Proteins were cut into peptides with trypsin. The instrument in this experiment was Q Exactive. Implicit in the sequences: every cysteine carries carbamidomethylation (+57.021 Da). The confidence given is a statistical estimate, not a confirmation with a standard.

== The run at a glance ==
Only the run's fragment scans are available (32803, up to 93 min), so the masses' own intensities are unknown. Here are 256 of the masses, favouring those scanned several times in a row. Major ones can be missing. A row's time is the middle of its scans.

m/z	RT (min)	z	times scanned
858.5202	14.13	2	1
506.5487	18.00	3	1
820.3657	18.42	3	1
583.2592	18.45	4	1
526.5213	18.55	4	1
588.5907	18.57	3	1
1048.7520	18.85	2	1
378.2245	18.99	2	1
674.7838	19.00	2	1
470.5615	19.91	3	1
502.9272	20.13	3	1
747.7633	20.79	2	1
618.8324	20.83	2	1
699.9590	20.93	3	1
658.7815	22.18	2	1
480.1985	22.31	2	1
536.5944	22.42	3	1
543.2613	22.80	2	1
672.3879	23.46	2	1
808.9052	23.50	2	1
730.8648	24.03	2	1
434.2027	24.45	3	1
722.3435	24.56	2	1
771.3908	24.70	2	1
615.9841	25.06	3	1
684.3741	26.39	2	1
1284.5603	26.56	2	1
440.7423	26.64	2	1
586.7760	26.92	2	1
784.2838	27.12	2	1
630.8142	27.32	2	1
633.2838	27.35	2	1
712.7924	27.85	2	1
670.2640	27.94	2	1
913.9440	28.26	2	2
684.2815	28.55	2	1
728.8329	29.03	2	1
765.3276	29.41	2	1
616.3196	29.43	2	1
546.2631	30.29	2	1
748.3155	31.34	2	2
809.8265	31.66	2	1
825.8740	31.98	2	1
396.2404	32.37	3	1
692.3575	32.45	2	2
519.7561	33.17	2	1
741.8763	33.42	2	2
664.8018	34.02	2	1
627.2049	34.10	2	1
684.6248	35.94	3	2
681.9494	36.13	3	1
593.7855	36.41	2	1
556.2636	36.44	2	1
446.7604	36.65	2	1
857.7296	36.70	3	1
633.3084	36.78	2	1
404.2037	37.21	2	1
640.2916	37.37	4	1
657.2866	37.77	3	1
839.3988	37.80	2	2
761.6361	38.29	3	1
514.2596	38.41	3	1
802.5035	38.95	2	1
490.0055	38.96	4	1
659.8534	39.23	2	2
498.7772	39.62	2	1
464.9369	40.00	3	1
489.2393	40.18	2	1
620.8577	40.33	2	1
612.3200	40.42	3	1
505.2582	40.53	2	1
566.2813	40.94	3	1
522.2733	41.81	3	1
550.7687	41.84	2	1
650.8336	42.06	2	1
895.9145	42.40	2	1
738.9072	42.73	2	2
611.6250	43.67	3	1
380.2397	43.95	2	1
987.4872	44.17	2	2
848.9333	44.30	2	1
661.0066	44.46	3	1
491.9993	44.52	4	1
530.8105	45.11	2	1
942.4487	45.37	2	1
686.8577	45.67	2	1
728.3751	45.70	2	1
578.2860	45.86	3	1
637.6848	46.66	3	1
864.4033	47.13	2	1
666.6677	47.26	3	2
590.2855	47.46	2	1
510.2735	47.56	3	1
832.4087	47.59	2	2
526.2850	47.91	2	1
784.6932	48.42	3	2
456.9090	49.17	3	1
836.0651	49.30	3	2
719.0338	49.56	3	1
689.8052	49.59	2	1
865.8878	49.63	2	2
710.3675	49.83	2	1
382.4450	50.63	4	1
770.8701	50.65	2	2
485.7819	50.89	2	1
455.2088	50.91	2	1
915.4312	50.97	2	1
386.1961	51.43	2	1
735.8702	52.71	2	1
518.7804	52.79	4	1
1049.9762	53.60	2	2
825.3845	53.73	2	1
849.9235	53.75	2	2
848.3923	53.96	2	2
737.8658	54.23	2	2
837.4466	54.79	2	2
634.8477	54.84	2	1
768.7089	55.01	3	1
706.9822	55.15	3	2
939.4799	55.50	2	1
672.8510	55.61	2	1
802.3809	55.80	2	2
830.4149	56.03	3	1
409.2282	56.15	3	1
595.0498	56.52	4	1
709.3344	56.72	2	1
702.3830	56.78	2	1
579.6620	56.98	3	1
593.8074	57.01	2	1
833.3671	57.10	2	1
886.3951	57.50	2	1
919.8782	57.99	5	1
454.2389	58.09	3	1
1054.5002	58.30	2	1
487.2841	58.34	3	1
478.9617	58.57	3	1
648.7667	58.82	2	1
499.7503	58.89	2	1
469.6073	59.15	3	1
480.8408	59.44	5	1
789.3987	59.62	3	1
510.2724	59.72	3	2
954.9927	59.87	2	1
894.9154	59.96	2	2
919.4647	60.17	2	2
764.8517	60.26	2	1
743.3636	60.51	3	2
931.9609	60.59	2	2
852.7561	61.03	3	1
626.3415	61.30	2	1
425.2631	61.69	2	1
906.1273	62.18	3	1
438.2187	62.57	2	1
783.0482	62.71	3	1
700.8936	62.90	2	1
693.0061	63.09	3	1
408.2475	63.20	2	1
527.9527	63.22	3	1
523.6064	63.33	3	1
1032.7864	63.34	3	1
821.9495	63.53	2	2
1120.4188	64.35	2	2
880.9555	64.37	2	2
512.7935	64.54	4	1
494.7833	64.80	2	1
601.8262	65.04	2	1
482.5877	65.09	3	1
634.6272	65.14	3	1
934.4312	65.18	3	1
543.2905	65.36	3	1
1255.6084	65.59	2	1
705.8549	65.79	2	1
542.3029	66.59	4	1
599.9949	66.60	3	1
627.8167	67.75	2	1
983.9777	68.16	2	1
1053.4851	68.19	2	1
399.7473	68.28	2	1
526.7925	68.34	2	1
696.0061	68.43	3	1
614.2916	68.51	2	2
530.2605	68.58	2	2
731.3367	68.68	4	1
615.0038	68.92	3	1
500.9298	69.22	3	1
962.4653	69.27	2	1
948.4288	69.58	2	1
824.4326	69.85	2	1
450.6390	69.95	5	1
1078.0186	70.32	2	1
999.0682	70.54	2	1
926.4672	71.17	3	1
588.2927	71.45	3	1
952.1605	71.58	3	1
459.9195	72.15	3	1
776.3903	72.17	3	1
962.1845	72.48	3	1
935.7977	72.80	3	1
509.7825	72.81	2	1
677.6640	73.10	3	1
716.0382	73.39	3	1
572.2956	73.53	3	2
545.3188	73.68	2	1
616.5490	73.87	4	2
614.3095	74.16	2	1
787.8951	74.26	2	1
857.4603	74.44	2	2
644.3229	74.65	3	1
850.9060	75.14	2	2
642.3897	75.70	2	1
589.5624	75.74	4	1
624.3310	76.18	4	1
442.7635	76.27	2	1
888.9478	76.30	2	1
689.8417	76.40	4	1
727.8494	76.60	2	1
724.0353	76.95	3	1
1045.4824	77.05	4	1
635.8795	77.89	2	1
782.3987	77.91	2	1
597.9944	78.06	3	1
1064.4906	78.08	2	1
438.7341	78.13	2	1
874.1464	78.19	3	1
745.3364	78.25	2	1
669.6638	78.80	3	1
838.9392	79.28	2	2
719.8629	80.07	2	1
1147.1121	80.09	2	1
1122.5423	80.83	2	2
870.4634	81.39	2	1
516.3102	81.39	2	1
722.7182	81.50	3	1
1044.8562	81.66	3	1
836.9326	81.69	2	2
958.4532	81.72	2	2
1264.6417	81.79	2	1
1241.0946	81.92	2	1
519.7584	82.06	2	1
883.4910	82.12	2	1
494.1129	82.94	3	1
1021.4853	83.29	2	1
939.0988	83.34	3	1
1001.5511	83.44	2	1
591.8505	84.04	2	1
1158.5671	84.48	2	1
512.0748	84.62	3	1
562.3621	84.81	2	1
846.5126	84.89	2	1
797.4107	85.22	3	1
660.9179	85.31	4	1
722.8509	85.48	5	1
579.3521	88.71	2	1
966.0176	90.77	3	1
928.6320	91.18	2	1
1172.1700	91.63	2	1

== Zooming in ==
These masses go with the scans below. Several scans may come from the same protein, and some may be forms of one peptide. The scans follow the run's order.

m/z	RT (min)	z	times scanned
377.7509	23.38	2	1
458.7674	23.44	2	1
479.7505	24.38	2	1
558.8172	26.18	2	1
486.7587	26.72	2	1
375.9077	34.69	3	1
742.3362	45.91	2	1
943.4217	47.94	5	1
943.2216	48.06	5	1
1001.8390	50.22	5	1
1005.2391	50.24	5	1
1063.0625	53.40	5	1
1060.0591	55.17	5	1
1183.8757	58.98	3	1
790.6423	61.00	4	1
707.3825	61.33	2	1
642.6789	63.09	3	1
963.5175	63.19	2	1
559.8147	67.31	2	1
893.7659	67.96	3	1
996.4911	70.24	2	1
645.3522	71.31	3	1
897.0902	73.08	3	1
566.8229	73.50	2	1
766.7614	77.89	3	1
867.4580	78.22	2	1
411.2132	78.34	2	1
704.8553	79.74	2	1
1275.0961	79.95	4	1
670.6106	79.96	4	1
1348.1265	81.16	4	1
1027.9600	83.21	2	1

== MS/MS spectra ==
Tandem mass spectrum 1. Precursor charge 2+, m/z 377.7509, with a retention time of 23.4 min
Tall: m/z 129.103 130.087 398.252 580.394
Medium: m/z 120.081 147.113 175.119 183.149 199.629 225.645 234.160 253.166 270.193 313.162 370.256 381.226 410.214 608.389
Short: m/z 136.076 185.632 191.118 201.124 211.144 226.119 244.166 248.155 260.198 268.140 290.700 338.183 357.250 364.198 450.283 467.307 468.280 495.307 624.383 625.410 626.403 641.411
Peptide call: not identified

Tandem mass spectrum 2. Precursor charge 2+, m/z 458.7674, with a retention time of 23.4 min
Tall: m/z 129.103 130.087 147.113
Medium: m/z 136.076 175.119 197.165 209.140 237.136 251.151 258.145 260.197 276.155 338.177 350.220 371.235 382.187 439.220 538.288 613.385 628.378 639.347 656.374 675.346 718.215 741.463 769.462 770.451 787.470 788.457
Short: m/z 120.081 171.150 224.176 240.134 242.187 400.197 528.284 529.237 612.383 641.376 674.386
Peptide call: KIHVYEK
Confidence: very high, 99%
Assigned peaks: 129.103: y1-H2O+, 130.087: y1-NH3+, 136.076: imm Y, 147.113: y1+, 224.176: b2-H2O+, 242.187: b2+, 258.145: y2-H2O+, 276.155: y2+, 338.177: y5++, 350.220: internal IHV, 400.197: internal HVY, 439.220: y3+, 538.288: y4+, 613.385: a5+, 641.376: b5+, 675.346: y5+

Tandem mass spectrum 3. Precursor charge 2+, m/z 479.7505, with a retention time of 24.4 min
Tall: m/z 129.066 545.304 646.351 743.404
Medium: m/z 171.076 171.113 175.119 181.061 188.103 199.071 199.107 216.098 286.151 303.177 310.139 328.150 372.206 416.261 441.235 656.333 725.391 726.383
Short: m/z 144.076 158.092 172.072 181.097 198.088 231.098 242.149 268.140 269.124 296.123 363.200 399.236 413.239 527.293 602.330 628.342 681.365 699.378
Peptide call: TNPTEIQR
Confidence: very high, 99%
Assigned peaks: 158.092: y1-NH3+, 171.113: internal PT-CO, 175.119: y1+, 181.097: internal PT-H2O, 188.103: a2+, 198.088: b2-H2O+, 199.071: b2-NH3+, 199.107: internal PT, 216.098: b2+, 231.098: internal TE, 242.149: internal IQ, 286.151: y2-NH3+, 296.123: b3-NH3+, 303.177: y2+, 310.139: internal PTE-H2O, 328.150: internal PTE, 363.200: y6-H2O++, 372.206: y6++, 399.236: y3-NH3+, 416.261: y3+, 441.235: internal PTEI, 527.293: y4-H2O+, 545.304: y4+, 628.342: y5-H2O+, 646.351: y5+, 725.391: y6-H2O+, 726.383: y6-NH3+, 743.404: y6+

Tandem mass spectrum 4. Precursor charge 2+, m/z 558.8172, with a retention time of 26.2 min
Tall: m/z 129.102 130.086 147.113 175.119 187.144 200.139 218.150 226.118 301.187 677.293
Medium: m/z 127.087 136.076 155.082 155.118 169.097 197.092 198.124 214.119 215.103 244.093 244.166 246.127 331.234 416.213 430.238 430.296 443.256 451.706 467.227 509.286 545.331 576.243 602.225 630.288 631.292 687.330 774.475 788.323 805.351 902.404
Peptide call: VNETKDVLAK
Confidence: very high, 99%
Assigned peaks: 129.102: y1-H2O+, 130.086: y1-NH3+, 147.113: y1+, 197.092: b2-NH3+, 200.139: y2-H2O+, 214.119: b2+, 218.150: y2+, 331.234: y3+, 443.256: y8-H2O++, 509.286: y9++, 545.331: y5+, 687.330: b6+, 774.475: y7+

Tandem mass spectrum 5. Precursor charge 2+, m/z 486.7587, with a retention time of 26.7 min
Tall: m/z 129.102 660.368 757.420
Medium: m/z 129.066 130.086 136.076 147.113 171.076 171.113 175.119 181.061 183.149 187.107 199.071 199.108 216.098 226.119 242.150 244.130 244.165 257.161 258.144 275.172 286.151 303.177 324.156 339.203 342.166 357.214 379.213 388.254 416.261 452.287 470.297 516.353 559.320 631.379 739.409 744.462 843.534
Relative to scan 3, this peptide measures about 14.02 Da heavier. The peaks in common include that scan's b2+, y1+, y2+ and y3+. Moved by the same mass, divided by the ion's charge: that scan's y4+ to 559.320, y5+ to 660.368, y6+ to 757.420, y6++ to 379.213.
Peptide call: TNPTE(me)IQR
Confidence: high, 90%
Assigned peaks: 175.119: y1+, 199.071: b2-NH3+, 216.098: b2+, 286.151: y2-NH3+, 303.177: y2+, 324.156: internal PTE(me)-H2O, 342.166: internal PTE(me), 379.213: y6++, 416.261: y3+, 559.320: y4+, 660.368: y5+, 739.409: y6-H2O+, 757.420: y6+

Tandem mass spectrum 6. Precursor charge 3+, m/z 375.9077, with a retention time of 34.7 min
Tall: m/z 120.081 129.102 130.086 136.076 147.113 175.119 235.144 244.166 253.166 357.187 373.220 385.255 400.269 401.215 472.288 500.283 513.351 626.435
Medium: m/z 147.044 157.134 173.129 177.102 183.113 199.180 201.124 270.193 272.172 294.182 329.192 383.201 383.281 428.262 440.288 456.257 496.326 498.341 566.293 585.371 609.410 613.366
Peptide call: (ac)-RTTVLIRPK
Confidence: moderate, 80%
Alternatives: another sequence or form, very low, 20%
Assigned peaks: 129.102: y1-H2O+, 130.086: y1-NH3+, 147.113: y1+, 173.129: internal TV-CO, 183.113: internal TV-H2O, 201.124: internal TV, 244.166: y2+, 270.193: internal IR, 272.172: a2+, 373.220: a3+, 383.201: b3-H2O+, 400.269: y3+, 401.215: b3+, 472.288: a4+, 496.326: y4-NH3+, 500.283: b4+, 513.351: y4+, 585.371: a5+, 609.410: y5-NH3+, 613.366: b5+, 626.435: y5+

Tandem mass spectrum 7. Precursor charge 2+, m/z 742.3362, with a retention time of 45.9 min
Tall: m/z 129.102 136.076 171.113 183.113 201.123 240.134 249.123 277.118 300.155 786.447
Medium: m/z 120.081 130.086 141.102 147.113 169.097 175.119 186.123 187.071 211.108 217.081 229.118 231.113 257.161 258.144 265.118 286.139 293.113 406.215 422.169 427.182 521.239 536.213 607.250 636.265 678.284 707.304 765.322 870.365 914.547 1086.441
Peptide call: LGEVNTYADDMQK
Confidence: high, 90%
Assigned peaks: 129.102: y1-H2O+, 130.086: y1-NH3+, 136.076: imm Y, 147.113: y1+, 171.113: b2+, 257.161: y2-H2O+, 258.144: y2-NH3+, 286.139: internal GEV, 300.155: b3+, 406.215: y3+, 521.239: y4+, 636.265: y5+, 707.304: y6+, 870.365: y7+

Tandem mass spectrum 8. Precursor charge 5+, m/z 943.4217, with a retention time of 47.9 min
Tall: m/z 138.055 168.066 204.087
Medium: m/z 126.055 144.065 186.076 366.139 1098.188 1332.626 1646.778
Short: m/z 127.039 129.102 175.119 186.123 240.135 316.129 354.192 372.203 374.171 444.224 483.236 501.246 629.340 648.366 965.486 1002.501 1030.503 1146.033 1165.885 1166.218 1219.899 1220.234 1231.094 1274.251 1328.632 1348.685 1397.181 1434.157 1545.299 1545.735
Peptide call: GKWEKPFEPENTKEEDFHVN(HexNAc4Hex5)ATTTVR via the M+1 peak
Confidence: high, 90%
Assigned peaks: 138.055: oxonium HexNAc fragment, 144.065: oxonium HexNAc fragment, 168.066: oxonium HexNAc-2H2O, 175.119: y1+, 186.076: oxonium HexNAc-H2O, 186.123: b2+, 204.087: oxonium HexNAc, 316.129: internal WE, 354.192: b3-H2O+, 366.139: oxonium HexHexNAc, 372.203: b3+, 374.171: internal PFE, 444.224: internal KWE, 483.236: b4-H2O+, 501.246: b4+, 629.340: b5+, 648.366: y6+, 1002.501: b8+, 1030.503: Y0+++, 1098.188: Y1+++, 1165.885: Y2+++, 1166.218: Y2+++ 13C, 1219.899: Y3+++, 1220.234: Y3+++ 13C, 1231.094: y21++, 1646.778: Y1++

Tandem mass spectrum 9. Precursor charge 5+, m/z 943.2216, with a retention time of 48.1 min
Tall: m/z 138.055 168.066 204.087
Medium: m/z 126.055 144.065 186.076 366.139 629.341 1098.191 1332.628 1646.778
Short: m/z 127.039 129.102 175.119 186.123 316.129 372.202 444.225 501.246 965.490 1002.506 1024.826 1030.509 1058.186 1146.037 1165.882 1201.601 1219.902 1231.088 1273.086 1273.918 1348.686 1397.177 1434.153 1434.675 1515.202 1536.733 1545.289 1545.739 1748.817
Peptide call: GKWEKPFEPENTKEEDFHVN(HexNAc4Hex5)ATTTVR
Confidence: high, 90%
Assigned peaks: 138.055: oxonium HexNAc fragment, 144.065: oxonium HexNAc fragment, 168.066: oxonium HexNAc-2H2O, 175.119: y1+, 186.076: oxonium HexNAc-H2O, 186.123: b2+, 204.087: oxonium HexNAc, 316.129: internal WE, 366.139: oxonium HexHexNAc, 372.202: b3+, 444.225: internal KWE, 501.246: b4+, 629.341: b5+, 1002.506: b8+, 1030.509: Y0+++, 1098.191: Y1+++, 1165.882: Y2+++, 1219.902: Y3+++, 1231.088: y21++, 1273.918: Y4+++

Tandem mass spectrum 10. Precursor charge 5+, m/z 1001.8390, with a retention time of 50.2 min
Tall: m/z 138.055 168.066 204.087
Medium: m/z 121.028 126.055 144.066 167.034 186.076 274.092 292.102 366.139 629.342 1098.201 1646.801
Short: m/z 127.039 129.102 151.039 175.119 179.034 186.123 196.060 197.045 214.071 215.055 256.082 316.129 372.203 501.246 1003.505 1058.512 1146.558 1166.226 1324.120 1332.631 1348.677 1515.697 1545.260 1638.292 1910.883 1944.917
Peptide call: GKWEKPFEPENTKEEDFHVN(HexNAc4Hex5NeuAc1)ATTTVR via the M+2 peak
Confidence: high, 90%
Assigned peaks: 138.055: oxonium HexNAc fragment, 144.066: oxonium HexNAc fragment, 168.066: oxonium HexNAc-2H2O, 175.119: y1+, 186.076: oxonium HexNAc-H2O, 186.123: b2+, 204.087: oxonium HexNAc, 274.092: oxonium NeuAc-H2O, 292.102: oxonium NeuAc, 316.129: internal WE, 366.139: oxonium HexHexNAc, 372.203: b3+, 501.246: b4+, 629.342: b5+, 1098.201: Y1+++, 1545.260: Y0++, 1646.801: y14+

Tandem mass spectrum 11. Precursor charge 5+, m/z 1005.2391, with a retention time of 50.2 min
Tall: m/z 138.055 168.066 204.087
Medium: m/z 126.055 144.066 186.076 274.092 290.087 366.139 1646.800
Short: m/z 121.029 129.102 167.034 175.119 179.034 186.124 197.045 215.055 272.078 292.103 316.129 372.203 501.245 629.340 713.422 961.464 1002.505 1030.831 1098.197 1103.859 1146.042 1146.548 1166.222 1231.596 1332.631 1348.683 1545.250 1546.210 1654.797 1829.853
Peptide call: GKWEKPFEPENTKEEDFHVNATTTVR with an N-glycan of about 1931 Da, composition not settled, taking the precursor as the M+2 isotope peak
Confidence: high, 90%
Assigned peaks: 138.055: oxonium HexNAc fragment, 144.066: oxonium HexNAc fragment, 168.066: oxonium HexNAc-2H2O, 175.119: y1+, 186.076: oxonium HexNAc-H2O, 186.124: b2+, 204.087: oxonium HexNAc, 316.129: internal WE, 366.139: oxonium HexHexNAc, 372.203: b3+, 501.245: b4+, 629.340: b5+, 1002.505: b8+, 1098.197: Y1+++, 1545.250: Y0++, 1646.800: y14+

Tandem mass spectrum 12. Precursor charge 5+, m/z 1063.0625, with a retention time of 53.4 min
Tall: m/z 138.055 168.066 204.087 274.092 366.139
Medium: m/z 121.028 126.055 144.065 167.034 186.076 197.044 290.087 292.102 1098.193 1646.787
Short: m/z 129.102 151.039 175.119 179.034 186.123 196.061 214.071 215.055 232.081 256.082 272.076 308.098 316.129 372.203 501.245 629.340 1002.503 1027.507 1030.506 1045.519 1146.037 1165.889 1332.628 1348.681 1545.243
Peptide call: GKWEKPFEPENTKEEDFHVN(HexNAc4Hex5NeuAc1NeuGc1)ATTTVR via the M+1 peak
Confidence: high, 90%
Assigned peaks: 138.055: oxonium HexNAc fragment, 144.065: oxonium HexNAc fragment, 168.066: oxonium HexNAc-2H2O, 175.119: y1+, 186.076: oxonium HexNAc-H2O, 186.123: b2+, 204.087: oxonium HexNAc, 274.092: oxonium NeuAc-H2O, 290.087: oxonium NeuGc-H2O, 292.102: oxonium NeuAc, 308.098: oxonium NeuGc, 316.129: internal WE, 366.139: oxonium HexHexNAc, 372.203: b3+, 501.245: b4+, 629.340: b5+, 1002.503: b8+, 1030.506: Y0+++, 1098.193: Y1+++, 1165.889: Y2+++, 1545.243: Y0++

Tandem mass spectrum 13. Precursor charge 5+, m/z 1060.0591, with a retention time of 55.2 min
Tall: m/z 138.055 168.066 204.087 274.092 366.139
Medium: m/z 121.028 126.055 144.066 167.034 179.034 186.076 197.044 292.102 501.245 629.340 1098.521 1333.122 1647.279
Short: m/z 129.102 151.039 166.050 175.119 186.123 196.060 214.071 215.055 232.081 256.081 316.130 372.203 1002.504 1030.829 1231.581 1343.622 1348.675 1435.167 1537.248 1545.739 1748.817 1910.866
Peptide call: not identified

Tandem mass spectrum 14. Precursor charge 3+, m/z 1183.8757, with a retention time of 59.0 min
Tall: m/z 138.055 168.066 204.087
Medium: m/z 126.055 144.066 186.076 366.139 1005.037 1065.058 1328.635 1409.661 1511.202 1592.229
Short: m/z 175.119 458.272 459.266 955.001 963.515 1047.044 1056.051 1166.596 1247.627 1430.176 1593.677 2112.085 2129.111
Peptide call: no confident match

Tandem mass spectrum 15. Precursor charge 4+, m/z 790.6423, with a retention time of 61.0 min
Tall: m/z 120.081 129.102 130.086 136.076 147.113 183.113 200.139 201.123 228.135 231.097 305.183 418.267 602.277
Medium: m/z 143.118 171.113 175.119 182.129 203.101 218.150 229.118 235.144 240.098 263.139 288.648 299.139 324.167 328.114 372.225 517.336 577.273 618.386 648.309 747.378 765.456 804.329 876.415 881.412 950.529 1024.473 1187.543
Peptide call: QVTQHAVEGDCDFHVLKQDGQFTVLSAK via the M+2 peak
Confidence: high, 85%
Alternatives: another sequence or form, very low, 15%
Assigned peaks: 120.081: imm F, 129.102: y1-H2O+, 130.086: y1-NH3+, 143.118: internal AV-CO, 147.113: y1+, 171.113: internal AV, 200.139: a2+, 201.123: y2-NH3+, 218.150: y2+, 228.135: b2+, 229.118: internal VE, 288.648: b5-H2O++, 305.183: y3+, 324.167: b6-H2O++, 418.267: y4+, 517.336: y5+, 577.273: b5-NH3+, 618.386: y6+, 648.309: b6-NH3+, 747.378: b7-NH3+, 765.456: y7+, 804.329: b14-NH3++, 876.415: b8-NH3+, 950.529: y9+

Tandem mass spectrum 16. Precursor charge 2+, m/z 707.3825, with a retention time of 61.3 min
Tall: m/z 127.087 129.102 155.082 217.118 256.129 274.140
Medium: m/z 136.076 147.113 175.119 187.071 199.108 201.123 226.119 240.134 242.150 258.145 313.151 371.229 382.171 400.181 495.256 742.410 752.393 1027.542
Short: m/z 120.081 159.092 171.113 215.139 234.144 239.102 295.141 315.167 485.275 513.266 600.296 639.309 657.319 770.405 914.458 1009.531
Peptide call: EKPQSSISGLLGPT
Confidence: very high, 99%
Assigned peaks: 127.087: internal GP-CO, 155.082: internal GP, 171.113: internal GL, 199.108: y2-H2O+, 201.123: internal SI, 217.118: y2+, 226.119: internal PQ, 240.134: b2-H2O+, 256.129: y3-H2O+, 258.145: b2+, 274.140: y3+, 295.141: internal PQS-H2O, 313.151: internal PQS, 371.229: internal ISGL, 400.181: internal PQSS, 513.266: internal PQSSI, 600.296: internal PQSSIS, 639.309: b6-H2O+, 657.319: b6+, 742.410: a7+, 752.393: b7-H2O+, 770.405: b7+, 914.458: b9+, 1009.531: b10-H2O+, 1027.542: b10+

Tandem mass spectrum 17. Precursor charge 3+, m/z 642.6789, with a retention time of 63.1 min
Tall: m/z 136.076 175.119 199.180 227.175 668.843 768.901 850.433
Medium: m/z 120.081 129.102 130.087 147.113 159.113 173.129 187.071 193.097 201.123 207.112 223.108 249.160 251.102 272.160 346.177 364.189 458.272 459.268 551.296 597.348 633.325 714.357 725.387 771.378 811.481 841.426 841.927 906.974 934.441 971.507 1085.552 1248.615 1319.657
Peptide call: ILYSIAYNCTLRPVSR
Confidence: very high, 99%
Assigned peaks: 136.076: imm Y, 173.129: internal SI-CO, 175.119: y1+, 199.180: a2+, 201.123: internal SI, 223.108: internal YS-CO, 227.175: b2+, 251.102: internal YS, 272.160: internal SIA, 346.177: internal LYS-H2O, 364.189: internal LYS, 458.272: y4+, 597.348: y5-NH3+, 633.325: y10++, 668.843: y11++, 725.387: y12++, 768.901: y13++, 811.481: y7-NH3+, 841.426: y14-H2O++, 841.927: y14-NH3++, 850.433: y14++, 906.974: y15++, 971.507: y8-NH3+, 1085.552: y9-NH3+, 1248.615: y10-NH3+, 1319.657: y11-NH3+

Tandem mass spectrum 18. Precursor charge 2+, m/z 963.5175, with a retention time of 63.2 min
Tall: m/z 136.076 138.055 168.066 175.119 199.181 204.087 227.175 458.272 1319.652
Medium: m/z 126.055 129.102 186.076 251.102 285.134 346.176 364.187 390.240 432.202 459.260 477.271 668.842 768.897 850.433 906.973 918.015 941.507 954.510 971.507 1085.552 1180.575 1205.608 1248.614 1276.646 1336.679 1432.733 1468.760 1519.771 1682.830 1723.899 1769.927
Same neutral mass as scan 17, in a different charge state and at about the same time. Recurring here: scan 17's b2+, y1+, y4+, y11++, y13++, y14++ and y15++.
Peptide call: ILYSIAYNCTLRPVSR
Confidence: high, 90%
Assigned peaks: 136.076: imm Y, 175.119: y1+, 199.181: a2+, 227.175: b2+, 251.102: internal YS, 346.176: internal LYS-H2O, 364.187: internal LYS, 390.240: b3+, 458.272: y4+, 459.260: b4-H2O+, 477.271: b4+, 668.842: y11++, 768.897: y13++, 850.433: y14++, 906.973: y15++, 954.510: precursor-H2O++, 971.507: y8-NH3+, 1085.552: y9-NH3+, 1248.614: y10-NH3+, 1319.652: y11-NH3+, 1336.679: y11+, 1432.733: y12-NH3+, 1468.760: b12+, 1519.771: y13-NH3+, 1682.830: y14-NH3+

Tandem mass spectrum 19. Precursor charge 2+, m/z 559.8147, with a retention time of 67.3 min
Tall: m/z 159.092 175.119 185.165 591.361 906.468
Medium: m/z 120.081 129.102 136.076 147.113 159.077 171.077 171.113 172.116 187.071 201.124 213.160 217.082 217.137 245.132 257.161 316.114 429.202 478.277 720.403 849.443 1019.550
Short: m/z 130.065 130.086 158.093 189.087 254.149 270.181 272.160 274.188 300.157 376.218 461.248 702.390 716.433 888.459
Peptide call: VLGEELGFVR
Confidence: very high, 99%
Assigned peaks: 120.081: imm F, 158.093: y1-NH3+, 159.077: internal GE-CO, 171.113: internal LG, 175.119: y1+, 185.165: a2+, 187.071: internal GE, 213.160: b2+, 257.161: y2-NH3+, 270.181: b3+, 274.188: y2+, 300.157: internal LGE, 316.114: internal GEE, 461.248: y4-NH3+, 478.277: y4+, 591.361: y5+, 702.390: y6-H2O+, 720.403: y6+, 849.443: y7+, 888.459: y8-H2O+, 906.468: y8+, 1019.550: y9+

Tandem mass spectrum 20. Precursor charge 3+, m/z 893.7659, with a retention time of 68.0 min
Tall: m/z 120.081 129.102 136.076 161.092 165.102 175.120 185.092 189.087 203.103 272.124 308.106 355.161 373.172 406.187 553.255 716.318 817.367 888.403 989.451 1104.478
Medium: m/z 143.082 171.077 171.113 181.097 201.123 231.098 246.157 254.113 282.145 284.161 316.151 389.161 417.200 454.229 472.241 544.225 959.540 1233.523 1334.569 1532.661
Peptide call: TSTTVDLKITSPTTEDTATYFCAR
Confidence: very high, 99%
Assigned peaks: 120.081: imm F, 136.076: imm Y, 161.092: a2+, 171.077: b2-H2O+, 175.120: y1+, 185.092: internal SP, 189.087: b2+, 201.123: internal TV, 203.103: internal TT, 231.098: internal TE, 246.157: y2+, 272.124: b3-H2O+, 308.106: internal FC, 316.151: internal TVD, 373.172: b4-H2O+, 389.161: y3-NH3+, 406.187: y3+, 417.200: internal TTVD, 472.241: b5-H2O+, 544.225: y9-NH3++, 553.255: y4+, 716.318: y5+, 817.367: y6+, 888.403: y7+, 959.540: b9+, 989.451: y8+, 1104.478: y9+, 1233.523: y10+, 1334.569: y11+, 1532.661: y13+

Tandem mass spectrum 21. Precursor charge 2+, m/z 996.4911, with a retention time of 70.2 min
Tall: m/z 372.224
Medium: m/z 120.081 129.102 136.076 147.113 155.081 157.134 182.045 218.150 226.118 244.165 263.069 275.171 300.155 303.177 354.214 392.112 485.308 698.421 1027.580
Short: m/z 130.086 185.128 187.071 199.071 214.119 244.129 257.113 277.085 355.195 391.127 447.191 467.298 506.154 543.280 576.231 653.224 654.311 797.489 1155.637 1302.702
Peptide call: ALDM(ox)ENFQTEVNVLPGAK
Confidence: very high, 99%
Assigned peaks: 120.081: imm F, 129.102: y1-H2O+, 130.086: y1-NH3+, 147.113: y1+, 155.081: internal PG, 157.134: a2+, 185.128: b2+, 214.119: internal VN, 218.150: y2+, 226.118: internal PGA, 263.069: internal DM(ox), 275.171: y3+, 277.085: internal M(ox)E, 300.155: b3+, 354.214: y4-H2O+, 355.195: y4-NH3+, 372.224: y4+, 391.127: internal M(ox)EN, 392.112: internal DM(ox)E, 447.191: b4+, 485.308: y5+, 506.154: internal DM(ox)EN, 576.231: b5+, 698.421: y7+, 797.489: y8+, 1027.580: y10+, 1155.637: y11+, 1302.702: y12+

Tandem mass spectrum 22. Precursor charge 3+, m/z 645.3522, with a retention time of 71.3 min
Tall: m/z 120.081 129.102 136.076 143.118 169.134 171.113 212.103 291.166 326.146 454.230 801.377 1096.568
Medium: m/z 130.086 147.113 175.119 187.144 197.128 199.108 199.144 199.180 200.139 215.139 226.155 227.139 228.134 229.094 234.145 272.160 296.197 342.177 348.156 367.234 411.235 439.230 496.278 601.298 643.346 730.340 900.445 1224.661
Peptide call: GLTPNNLKPVVAEFYGSK
Confidence: very high, 99%
Assigned peaks: 120.081: imm F, 129.102: y1-H2O+, 130.086: y1-NH3+, 136.076: imm Y, 143.118: a2+, 147.113: y1+, 169.134: internal PV-CO, 171.113: b2+, 187.144: internal LT-CO, 197.128: internal PV, 199.108: internal TP, 199.144: internal VV, 200.139: internal NL-CO, 212.103: internal PN, 215.139: internal LT, 226.155: internal KP, 228.134: internal NL, 229.094: internal NN, 234.145: y2+, 272.160: b3+, 291.166: y3+, 296.197: internal PVV, 326.146: internal PNN, 342.177: internal NNL, 348.156: internal AEF, 367.234: internal PVVA, 439.230: internal PNNL, 454.230: y4+, 496.278: internal PVVAE, 601.298: y5+, 643.346: internal PVVAEF, 730.340: y6+, 801.377: y7+, 900.445: y8+, 1096.568: y10+, 1224.661: y11+

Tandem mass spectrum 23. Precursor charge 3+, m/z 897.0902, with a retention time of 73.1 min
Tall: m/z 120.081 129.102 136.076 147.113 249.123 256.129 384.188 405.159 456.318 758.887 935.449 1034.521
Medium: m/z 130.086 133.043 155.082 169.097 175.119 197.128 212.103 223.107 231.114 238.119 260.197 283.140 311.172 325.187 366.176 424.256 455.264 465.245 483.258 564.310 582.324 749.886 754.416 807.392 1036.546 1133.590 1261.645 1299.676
Peptide call: CPFPSRPDN(deam)GFVNYPANPALYYK via the M+1 peak
Confidence: low, 50%
Alternatives: CPFPSRPDNGFVN(deam)YPANPALYYK via the M+1 peak, very low, 10%; another sequence or form, low, 40%
Assigned peaks for the leading candidate: 120.081: imm F, 129.102: y1-H2O+, 130.086: y1-NH3+, 133.043: a1+, 136.076: imm Y, 147.113: y1+, 283.140: internal PAN, 405.159: b3+, 564.310: internal PANPAL, 754.416: y6+, 1036.546: y9+

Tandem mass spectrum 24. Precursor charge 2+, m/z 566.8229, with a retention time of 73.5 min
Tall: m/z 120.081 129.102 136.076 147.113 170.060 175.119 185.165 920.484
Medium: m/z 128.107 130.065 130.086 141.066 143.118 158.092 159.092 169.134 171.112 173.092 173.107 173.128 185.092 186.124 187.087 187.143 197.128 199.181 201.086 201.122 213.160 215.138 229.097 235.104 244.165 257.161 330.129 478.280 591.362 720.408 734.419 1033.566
Compared with scan 19, the neutral mass is about 14.02 Da heavier. Recurring here: that scan's b2+, y1+, y4+ and y5+. Shifted by that mass: that scan's y6+ to 734.419, y8+ to 920.484, y9+ to 1033.566.
Peptide call: VLGEE(me)LGFVR
Confidence: low, 55%
Alternatives: VLGE(me)ELGFVR, very low, 35%
Too few site-determining ions to place the modification firmly.
Assigned peaks for the leading candidate: 120.081: imm F, 143.118: internal LG-CO, 158.092: y1-NH3+, 171.112: internal LG, 175.119: y1+, 185.165: a2+, 213.160: b2+, 257.161: y2-NH3+, 330.129: internal GEE(me), 478.280: y4+, 591.362: y5+, 734.419: y6+, 920.484: y8+, 1033.566: y9+

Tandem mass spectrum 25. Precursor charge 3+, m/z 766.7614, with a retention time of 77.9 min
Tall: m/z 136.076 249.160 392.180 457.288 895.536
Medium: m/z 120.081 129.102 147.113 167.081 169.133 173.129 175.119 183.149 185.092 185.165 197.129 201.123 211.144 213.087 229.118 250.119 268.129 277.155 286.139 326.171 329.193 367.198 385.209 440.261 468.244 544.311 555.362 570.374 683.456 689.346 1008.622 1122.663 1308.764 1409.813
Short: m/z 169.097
Peptide call: YLDLPSTVTSVNIPDLLPGRK
Confidence: very high, 99%
Assigned peaks: 129.102: y1-H2O+, 136.076: imm Y, 147.113: y1+, 167.081: internal PS-H2O, 173.129: internal TV-CO, 183.149: internal LP-CO, 185.092: internal PS, 201.123: internal TV, 211.144: internal LP, 213.087: internal PD, 229.118: internal LD, 249.160: a2+, 268.129: internal PST-H2O, 277.155: b2+, 286.139: internal PST, 326.171: internal DLP, 385.209: internal PSTV, 392.180: b3+, 440.261: y4-NH3+, 457.288: y4+, 570.374: y5+, 683.456: y6+, 689.346: b6+, 895.536: y8+, 1008.622: y9+, 1122.663: y10+, 1308.764: y12+, 1409.813: y13+

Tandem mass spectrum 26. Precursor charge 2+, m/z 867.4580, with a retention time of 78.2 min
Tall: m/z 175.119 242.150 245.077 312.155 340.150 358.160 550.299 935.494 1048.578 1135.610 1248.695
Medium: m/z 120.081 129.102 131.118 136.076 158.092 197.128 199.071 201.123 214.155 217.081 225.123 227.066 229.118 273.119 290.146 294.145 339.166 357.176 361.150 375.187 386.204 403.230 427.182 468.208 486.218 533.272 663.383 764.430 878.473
Peptide call: EDLQLSLGNTLFIDR
Confidence: very high, 99%
Assigned peaks: 120.081: imm F, 158.092: y1-NH3+, 175.119: y1+, 201.123: internal LS, 214.155: internal LQ-CO, 217.081: a2+, 227.066: b2-H2O+, 229.118: internal DL, 242.150: internal LQ, 245.077: b2+, 273.119: y2-NH3+, 290.146: y2+, 340.150: b3-H2O+, 357.176: internal DLQ, 358.160: b3+, 386.204: y3-NH3+, 403.230: y3+, 468.208: b4-H2O+, 486.218: b4+, 533.272: y4-NH3+, 550.299: y4+, 663.383: y5+, 764.430: y6+, 878.473: y7+, 935.494: y8+, 1048.578: y9+, 1135.610: y10+, 1248.695: y11+

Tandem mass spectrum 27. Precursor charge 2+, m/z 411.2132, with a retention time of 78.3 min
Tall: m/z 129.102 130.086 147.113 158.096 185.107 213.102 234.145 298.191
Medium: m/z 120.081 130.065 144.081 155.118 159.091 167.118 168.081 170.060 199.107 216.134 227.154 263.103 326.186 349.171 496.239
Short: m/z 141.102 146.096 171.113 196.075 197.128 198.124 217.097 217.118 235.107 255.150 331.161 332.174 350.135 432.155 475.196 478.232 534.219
Peptide call: (+26)-KFNGDSK
Confidence: moderate, 65%
Alternatives: another sequence or form, very low, 35%
Assigned peaks: 120.081: imm F, 129.102: y1-H2O+, 130.086: y1-NH3+, 147.113: y1+, 155.118: b1+, 216.134: y2-H2O+, 217.118: y2-NH3+, 234.145: y2+, 331.161: y3-H2O+, 349.171: y3+

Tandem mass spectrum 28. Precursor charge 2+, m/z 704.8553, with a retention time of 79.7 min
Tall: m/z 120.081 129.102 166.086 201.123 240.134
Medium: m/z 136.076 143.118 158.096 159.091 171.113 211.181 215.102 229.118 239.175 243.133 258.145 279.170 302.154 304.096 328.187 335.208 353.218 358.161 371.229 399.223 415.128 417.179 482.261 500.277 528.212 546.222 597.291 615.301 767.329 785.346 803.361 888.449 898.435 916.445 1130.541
Peptide call: EKLEDMGLVDLF
Confidence: very high, 99%
Assigned peaks: 120.081: imm F, 143.118: internal GL-CO, 166.086: y1+, 171.113: internal GL, 201.123: internal DL-CO, 215.102: internal VD, 229.118: internal DL, 240.134: b2-H2O+, 243.133: internal LE, 258.145: b2+, 279.170: y2+, 302.154: internal MGL, 304.096: internal DMG, 328.187: internal LVD, 353.218: b3-H2O+, 358.161: internal LED, 371.229: b3+, 417.179: internal DMGL, 482.261: b4-H2O+, 500.277: b4+, 597.291: b5-H2O+, 615.301: b5+, 785.346: b7-H2O+, 803.361: b7+, 888.449: a8+, 898.435: b8-H2O+, 916.445: b8+, 1130.541: b10+

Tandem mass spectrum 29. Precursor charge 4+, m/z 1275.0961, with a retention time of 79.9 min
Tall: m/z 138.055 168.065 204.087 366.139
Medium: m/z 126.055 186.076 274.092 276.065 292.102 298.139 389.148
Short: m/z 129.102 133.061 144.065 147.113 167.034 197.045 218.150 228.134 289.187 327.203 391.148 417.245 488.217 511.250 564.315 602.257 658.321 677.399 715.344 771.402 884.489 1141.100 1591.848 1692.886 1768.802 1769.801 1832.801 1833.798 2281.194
Peptide call: unidentified

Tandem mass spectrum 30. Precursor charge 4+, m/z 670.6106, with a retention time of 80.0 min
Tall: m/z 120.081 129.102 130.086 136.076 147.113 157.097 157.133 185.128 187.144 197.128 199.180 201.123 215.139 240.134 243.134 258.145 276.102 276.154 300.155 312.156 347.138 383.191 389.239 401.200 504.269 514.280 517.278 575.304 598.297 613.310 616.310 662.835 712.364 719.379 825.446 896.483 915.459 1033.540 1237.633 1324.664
Peptide call: VGLSGMAIADITLLSGFHALHADLEK
Confidence: very high, 99%
Assigned peaks: 120.081: imm F, 129.102: a2+, 130.086: y1-NH3+, 147.113: y1+, 157.097: b2+, 157.133: internal AI-CO, 185.128: internal AI, 187.144: internal IT-CO, 197.128: internal IT-H2O, 201.123: internal LS, 215.139: internal IT, 243.134: internal LE, 258.145: y2-H2O+, 276.102: internal SGM, 276.154: y2+, 300.155: internal IAD, 347.138: internal SGMA, 389.239: y3+, 401.200: internal ADIT, 504.269: y4+, 517.278: y9++, 575.304: y5+, 598.297: b7-H2O+, 616.310: b7+, 662.835: y12++, 712.364: y6+, 719.379: y13++, 825.446: y7+, 896.483: y8+, 915.459: b10+, 1033.540: y9+, 1237.633: y11+, 1324.664: y12+

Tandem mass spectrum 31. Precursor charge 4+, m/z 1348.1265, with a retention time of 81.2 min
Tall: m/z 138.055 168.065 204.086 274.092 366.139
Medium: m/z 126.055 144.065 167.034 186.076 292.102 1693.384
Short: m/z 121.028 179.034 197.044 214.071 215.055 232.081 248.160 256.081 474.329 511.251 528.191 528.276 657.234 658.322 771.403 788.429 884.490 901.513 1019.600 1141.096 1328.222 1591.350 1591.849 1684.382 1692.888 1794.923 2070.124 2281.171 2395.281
Peptide call: GNATALFLLPDEGKLQHLEDTLTTELITK, glycosylated (about 2206 Da of glycan, composition uncertain), taking the precursor as the M+2 isotope peak
Confidence: high, 90%
Assigned peaks: 138.055: oxonium HexNAc fragment, 144.065: oxonium HexNAc fragment, 168.065: oxonium HexNAc-2H2O, 186.076: oxonium HexNAc-H2O, 204.086: oxonium HexNAc, 248.160: y2+, 274.092: oxonium NeuAc-H2O, 292.102: oxonium NeuAc, 366.139: oxonium HexHexNAc, 474.329: y4+, 511.251: b6-NH3+, 528.191: oxonium Hex2HexNAc, 528.276: b6+, 657.234: oxonium HexHexNAcNeuAc, 658.322: b7-NH3+, 771.403: b8-NH3+, 788.429: b8+, 884.490: b9-NH3+, 901.513: b9+, 1019.600: y9+, 1141.096: y20++, 1591.350: Y0++, 1591.849: Y0++ 13C, 1692.888: Y1++, 1693.384: Y1++ 13C, 2281.171: y20+

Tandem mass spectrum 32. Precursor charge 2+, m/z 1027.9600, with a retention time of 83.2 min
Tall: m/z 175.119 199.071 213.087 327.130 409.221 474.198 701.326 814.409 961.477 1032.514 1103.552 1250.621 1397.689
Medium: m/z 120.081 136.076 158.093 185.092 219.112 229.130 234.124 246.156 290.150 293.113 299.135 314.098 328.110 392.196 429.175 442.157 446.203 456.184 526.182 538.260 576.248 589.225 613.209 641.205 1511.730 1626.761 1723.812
Peptide call: DTDPDNFFAAFLYEYAR
Confidence: very high, 99%
Assigned peaks: 120.081: imm F, 136.076: imm Y, 158.093: y1-NH3+, 175.119: y1+, 185.092: internal DP-CO, 199.071: b2-H2O+, 213.087: internal DP, 219.112: internal FA, 229.130: y2-NH3+, 246.156: y2+, 290.150: internal FAA, 293.113: internal YE, 314.098: b3-H2O+, 327.130: internal PDN, 392.196: y3-NH3+, 409.221: y3+, 442.157: internal DPDN, 474.198: internal PDNF, 526.182: b5-H2O+, 538.260: y4+, 641.205: b6-NH3+, 701.326: y5+, 814.409: y6+, 961.477: y7+, 1032.514: y8+, 1103.552: y9+, 1250.621: y10+, 1397.689: y11+, 1511.730: y12+, 1626.761: y13+, 1723.812: y14+

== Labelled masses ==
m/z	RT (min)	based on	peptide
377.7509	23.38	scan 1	not assigned
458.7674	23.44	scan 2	KIHVYEK
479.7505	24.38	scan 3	TNPTEIQR
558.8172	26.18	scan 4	VNETKDVLAK
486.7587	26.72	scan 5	TNPTE(me)IQR
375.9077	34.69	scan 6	(ac)-RTTVLIRPK (uncertain)
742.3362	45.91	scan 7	LGEVNTYADDMQK
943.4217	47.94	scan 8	GKWEKPFEPENTKEEDFHVN(HexNAc4Hex5)ATTTVR via the M+1 peak
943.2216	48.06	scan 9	GKWEKPFEPENTKEEDFHVN(HexNAc4Hex5)ATTTVR
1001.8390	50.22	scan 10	GKWEKPFEPENTKEEDFHVN(HexNAc4Hex5NeuAc1)ATTTVR via the M+2 peak
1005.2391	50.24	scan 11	GKWEKPFEPENTKEEDFHVNATTTVR, glycosylated (about 1931 Da of glycan, composition uncertain), taking the precursor as the M+2 isotope peak
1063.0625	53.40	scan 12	GKWEKPFEPENTKEEDFHVN(HexNAc4Hex5NeuAc1NeuGc1)ATTTVR via the M+1 peak
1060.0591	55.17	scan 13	not assigned
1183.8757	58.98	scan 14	not assigned
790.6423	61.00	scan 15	QVTQHAVEGDCDFHVLKQDGQFTVLSAK via the M+2 peak
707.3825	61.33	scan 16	EKPQSSISGLLGPT
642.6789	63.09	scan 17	ILYSIAYNCTLRPVSR
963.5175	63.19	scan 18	ILYSIAYNCTLRPVSR
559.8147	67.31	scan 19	VLGEELGFVR
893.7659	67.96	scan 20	TSTTVDLKITSPTTEDTATYFCAR
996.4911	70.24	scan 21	ALDM(ox)ENFQTEVNVLPGAK
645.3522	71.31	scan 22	GLTPNNLKPVVAEFYGSK
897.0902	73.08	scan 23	CPFPSRPDN(deam)GFVNYPANPALYYK via the M+1 peak (only a guess)
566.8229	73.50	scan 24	VLGEE(me)LGFVR (site uncertain)
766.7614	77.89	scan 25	YLDLPSTVTSVNIPDLLPGRK
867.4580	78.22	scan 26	EDLQLSLGNTLFIDR
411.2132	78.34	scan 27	(+26)-KFNGDSK (uncertain)
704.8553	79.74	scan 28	EKLEDMGLVDLF
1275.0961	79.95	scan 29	not assigned
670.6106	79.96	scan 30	VGLSGMAIADITLLSGFHALHADLEK
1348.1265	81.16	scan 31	GNATALFLLPDEGKLQHLEDTLTTELITK carrying about 2206 Da of N-glycan of unsettled composition, taking the precursor as the M+2 isotope peak
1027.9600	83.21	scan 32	DTDPDNFFAAFLYEYAR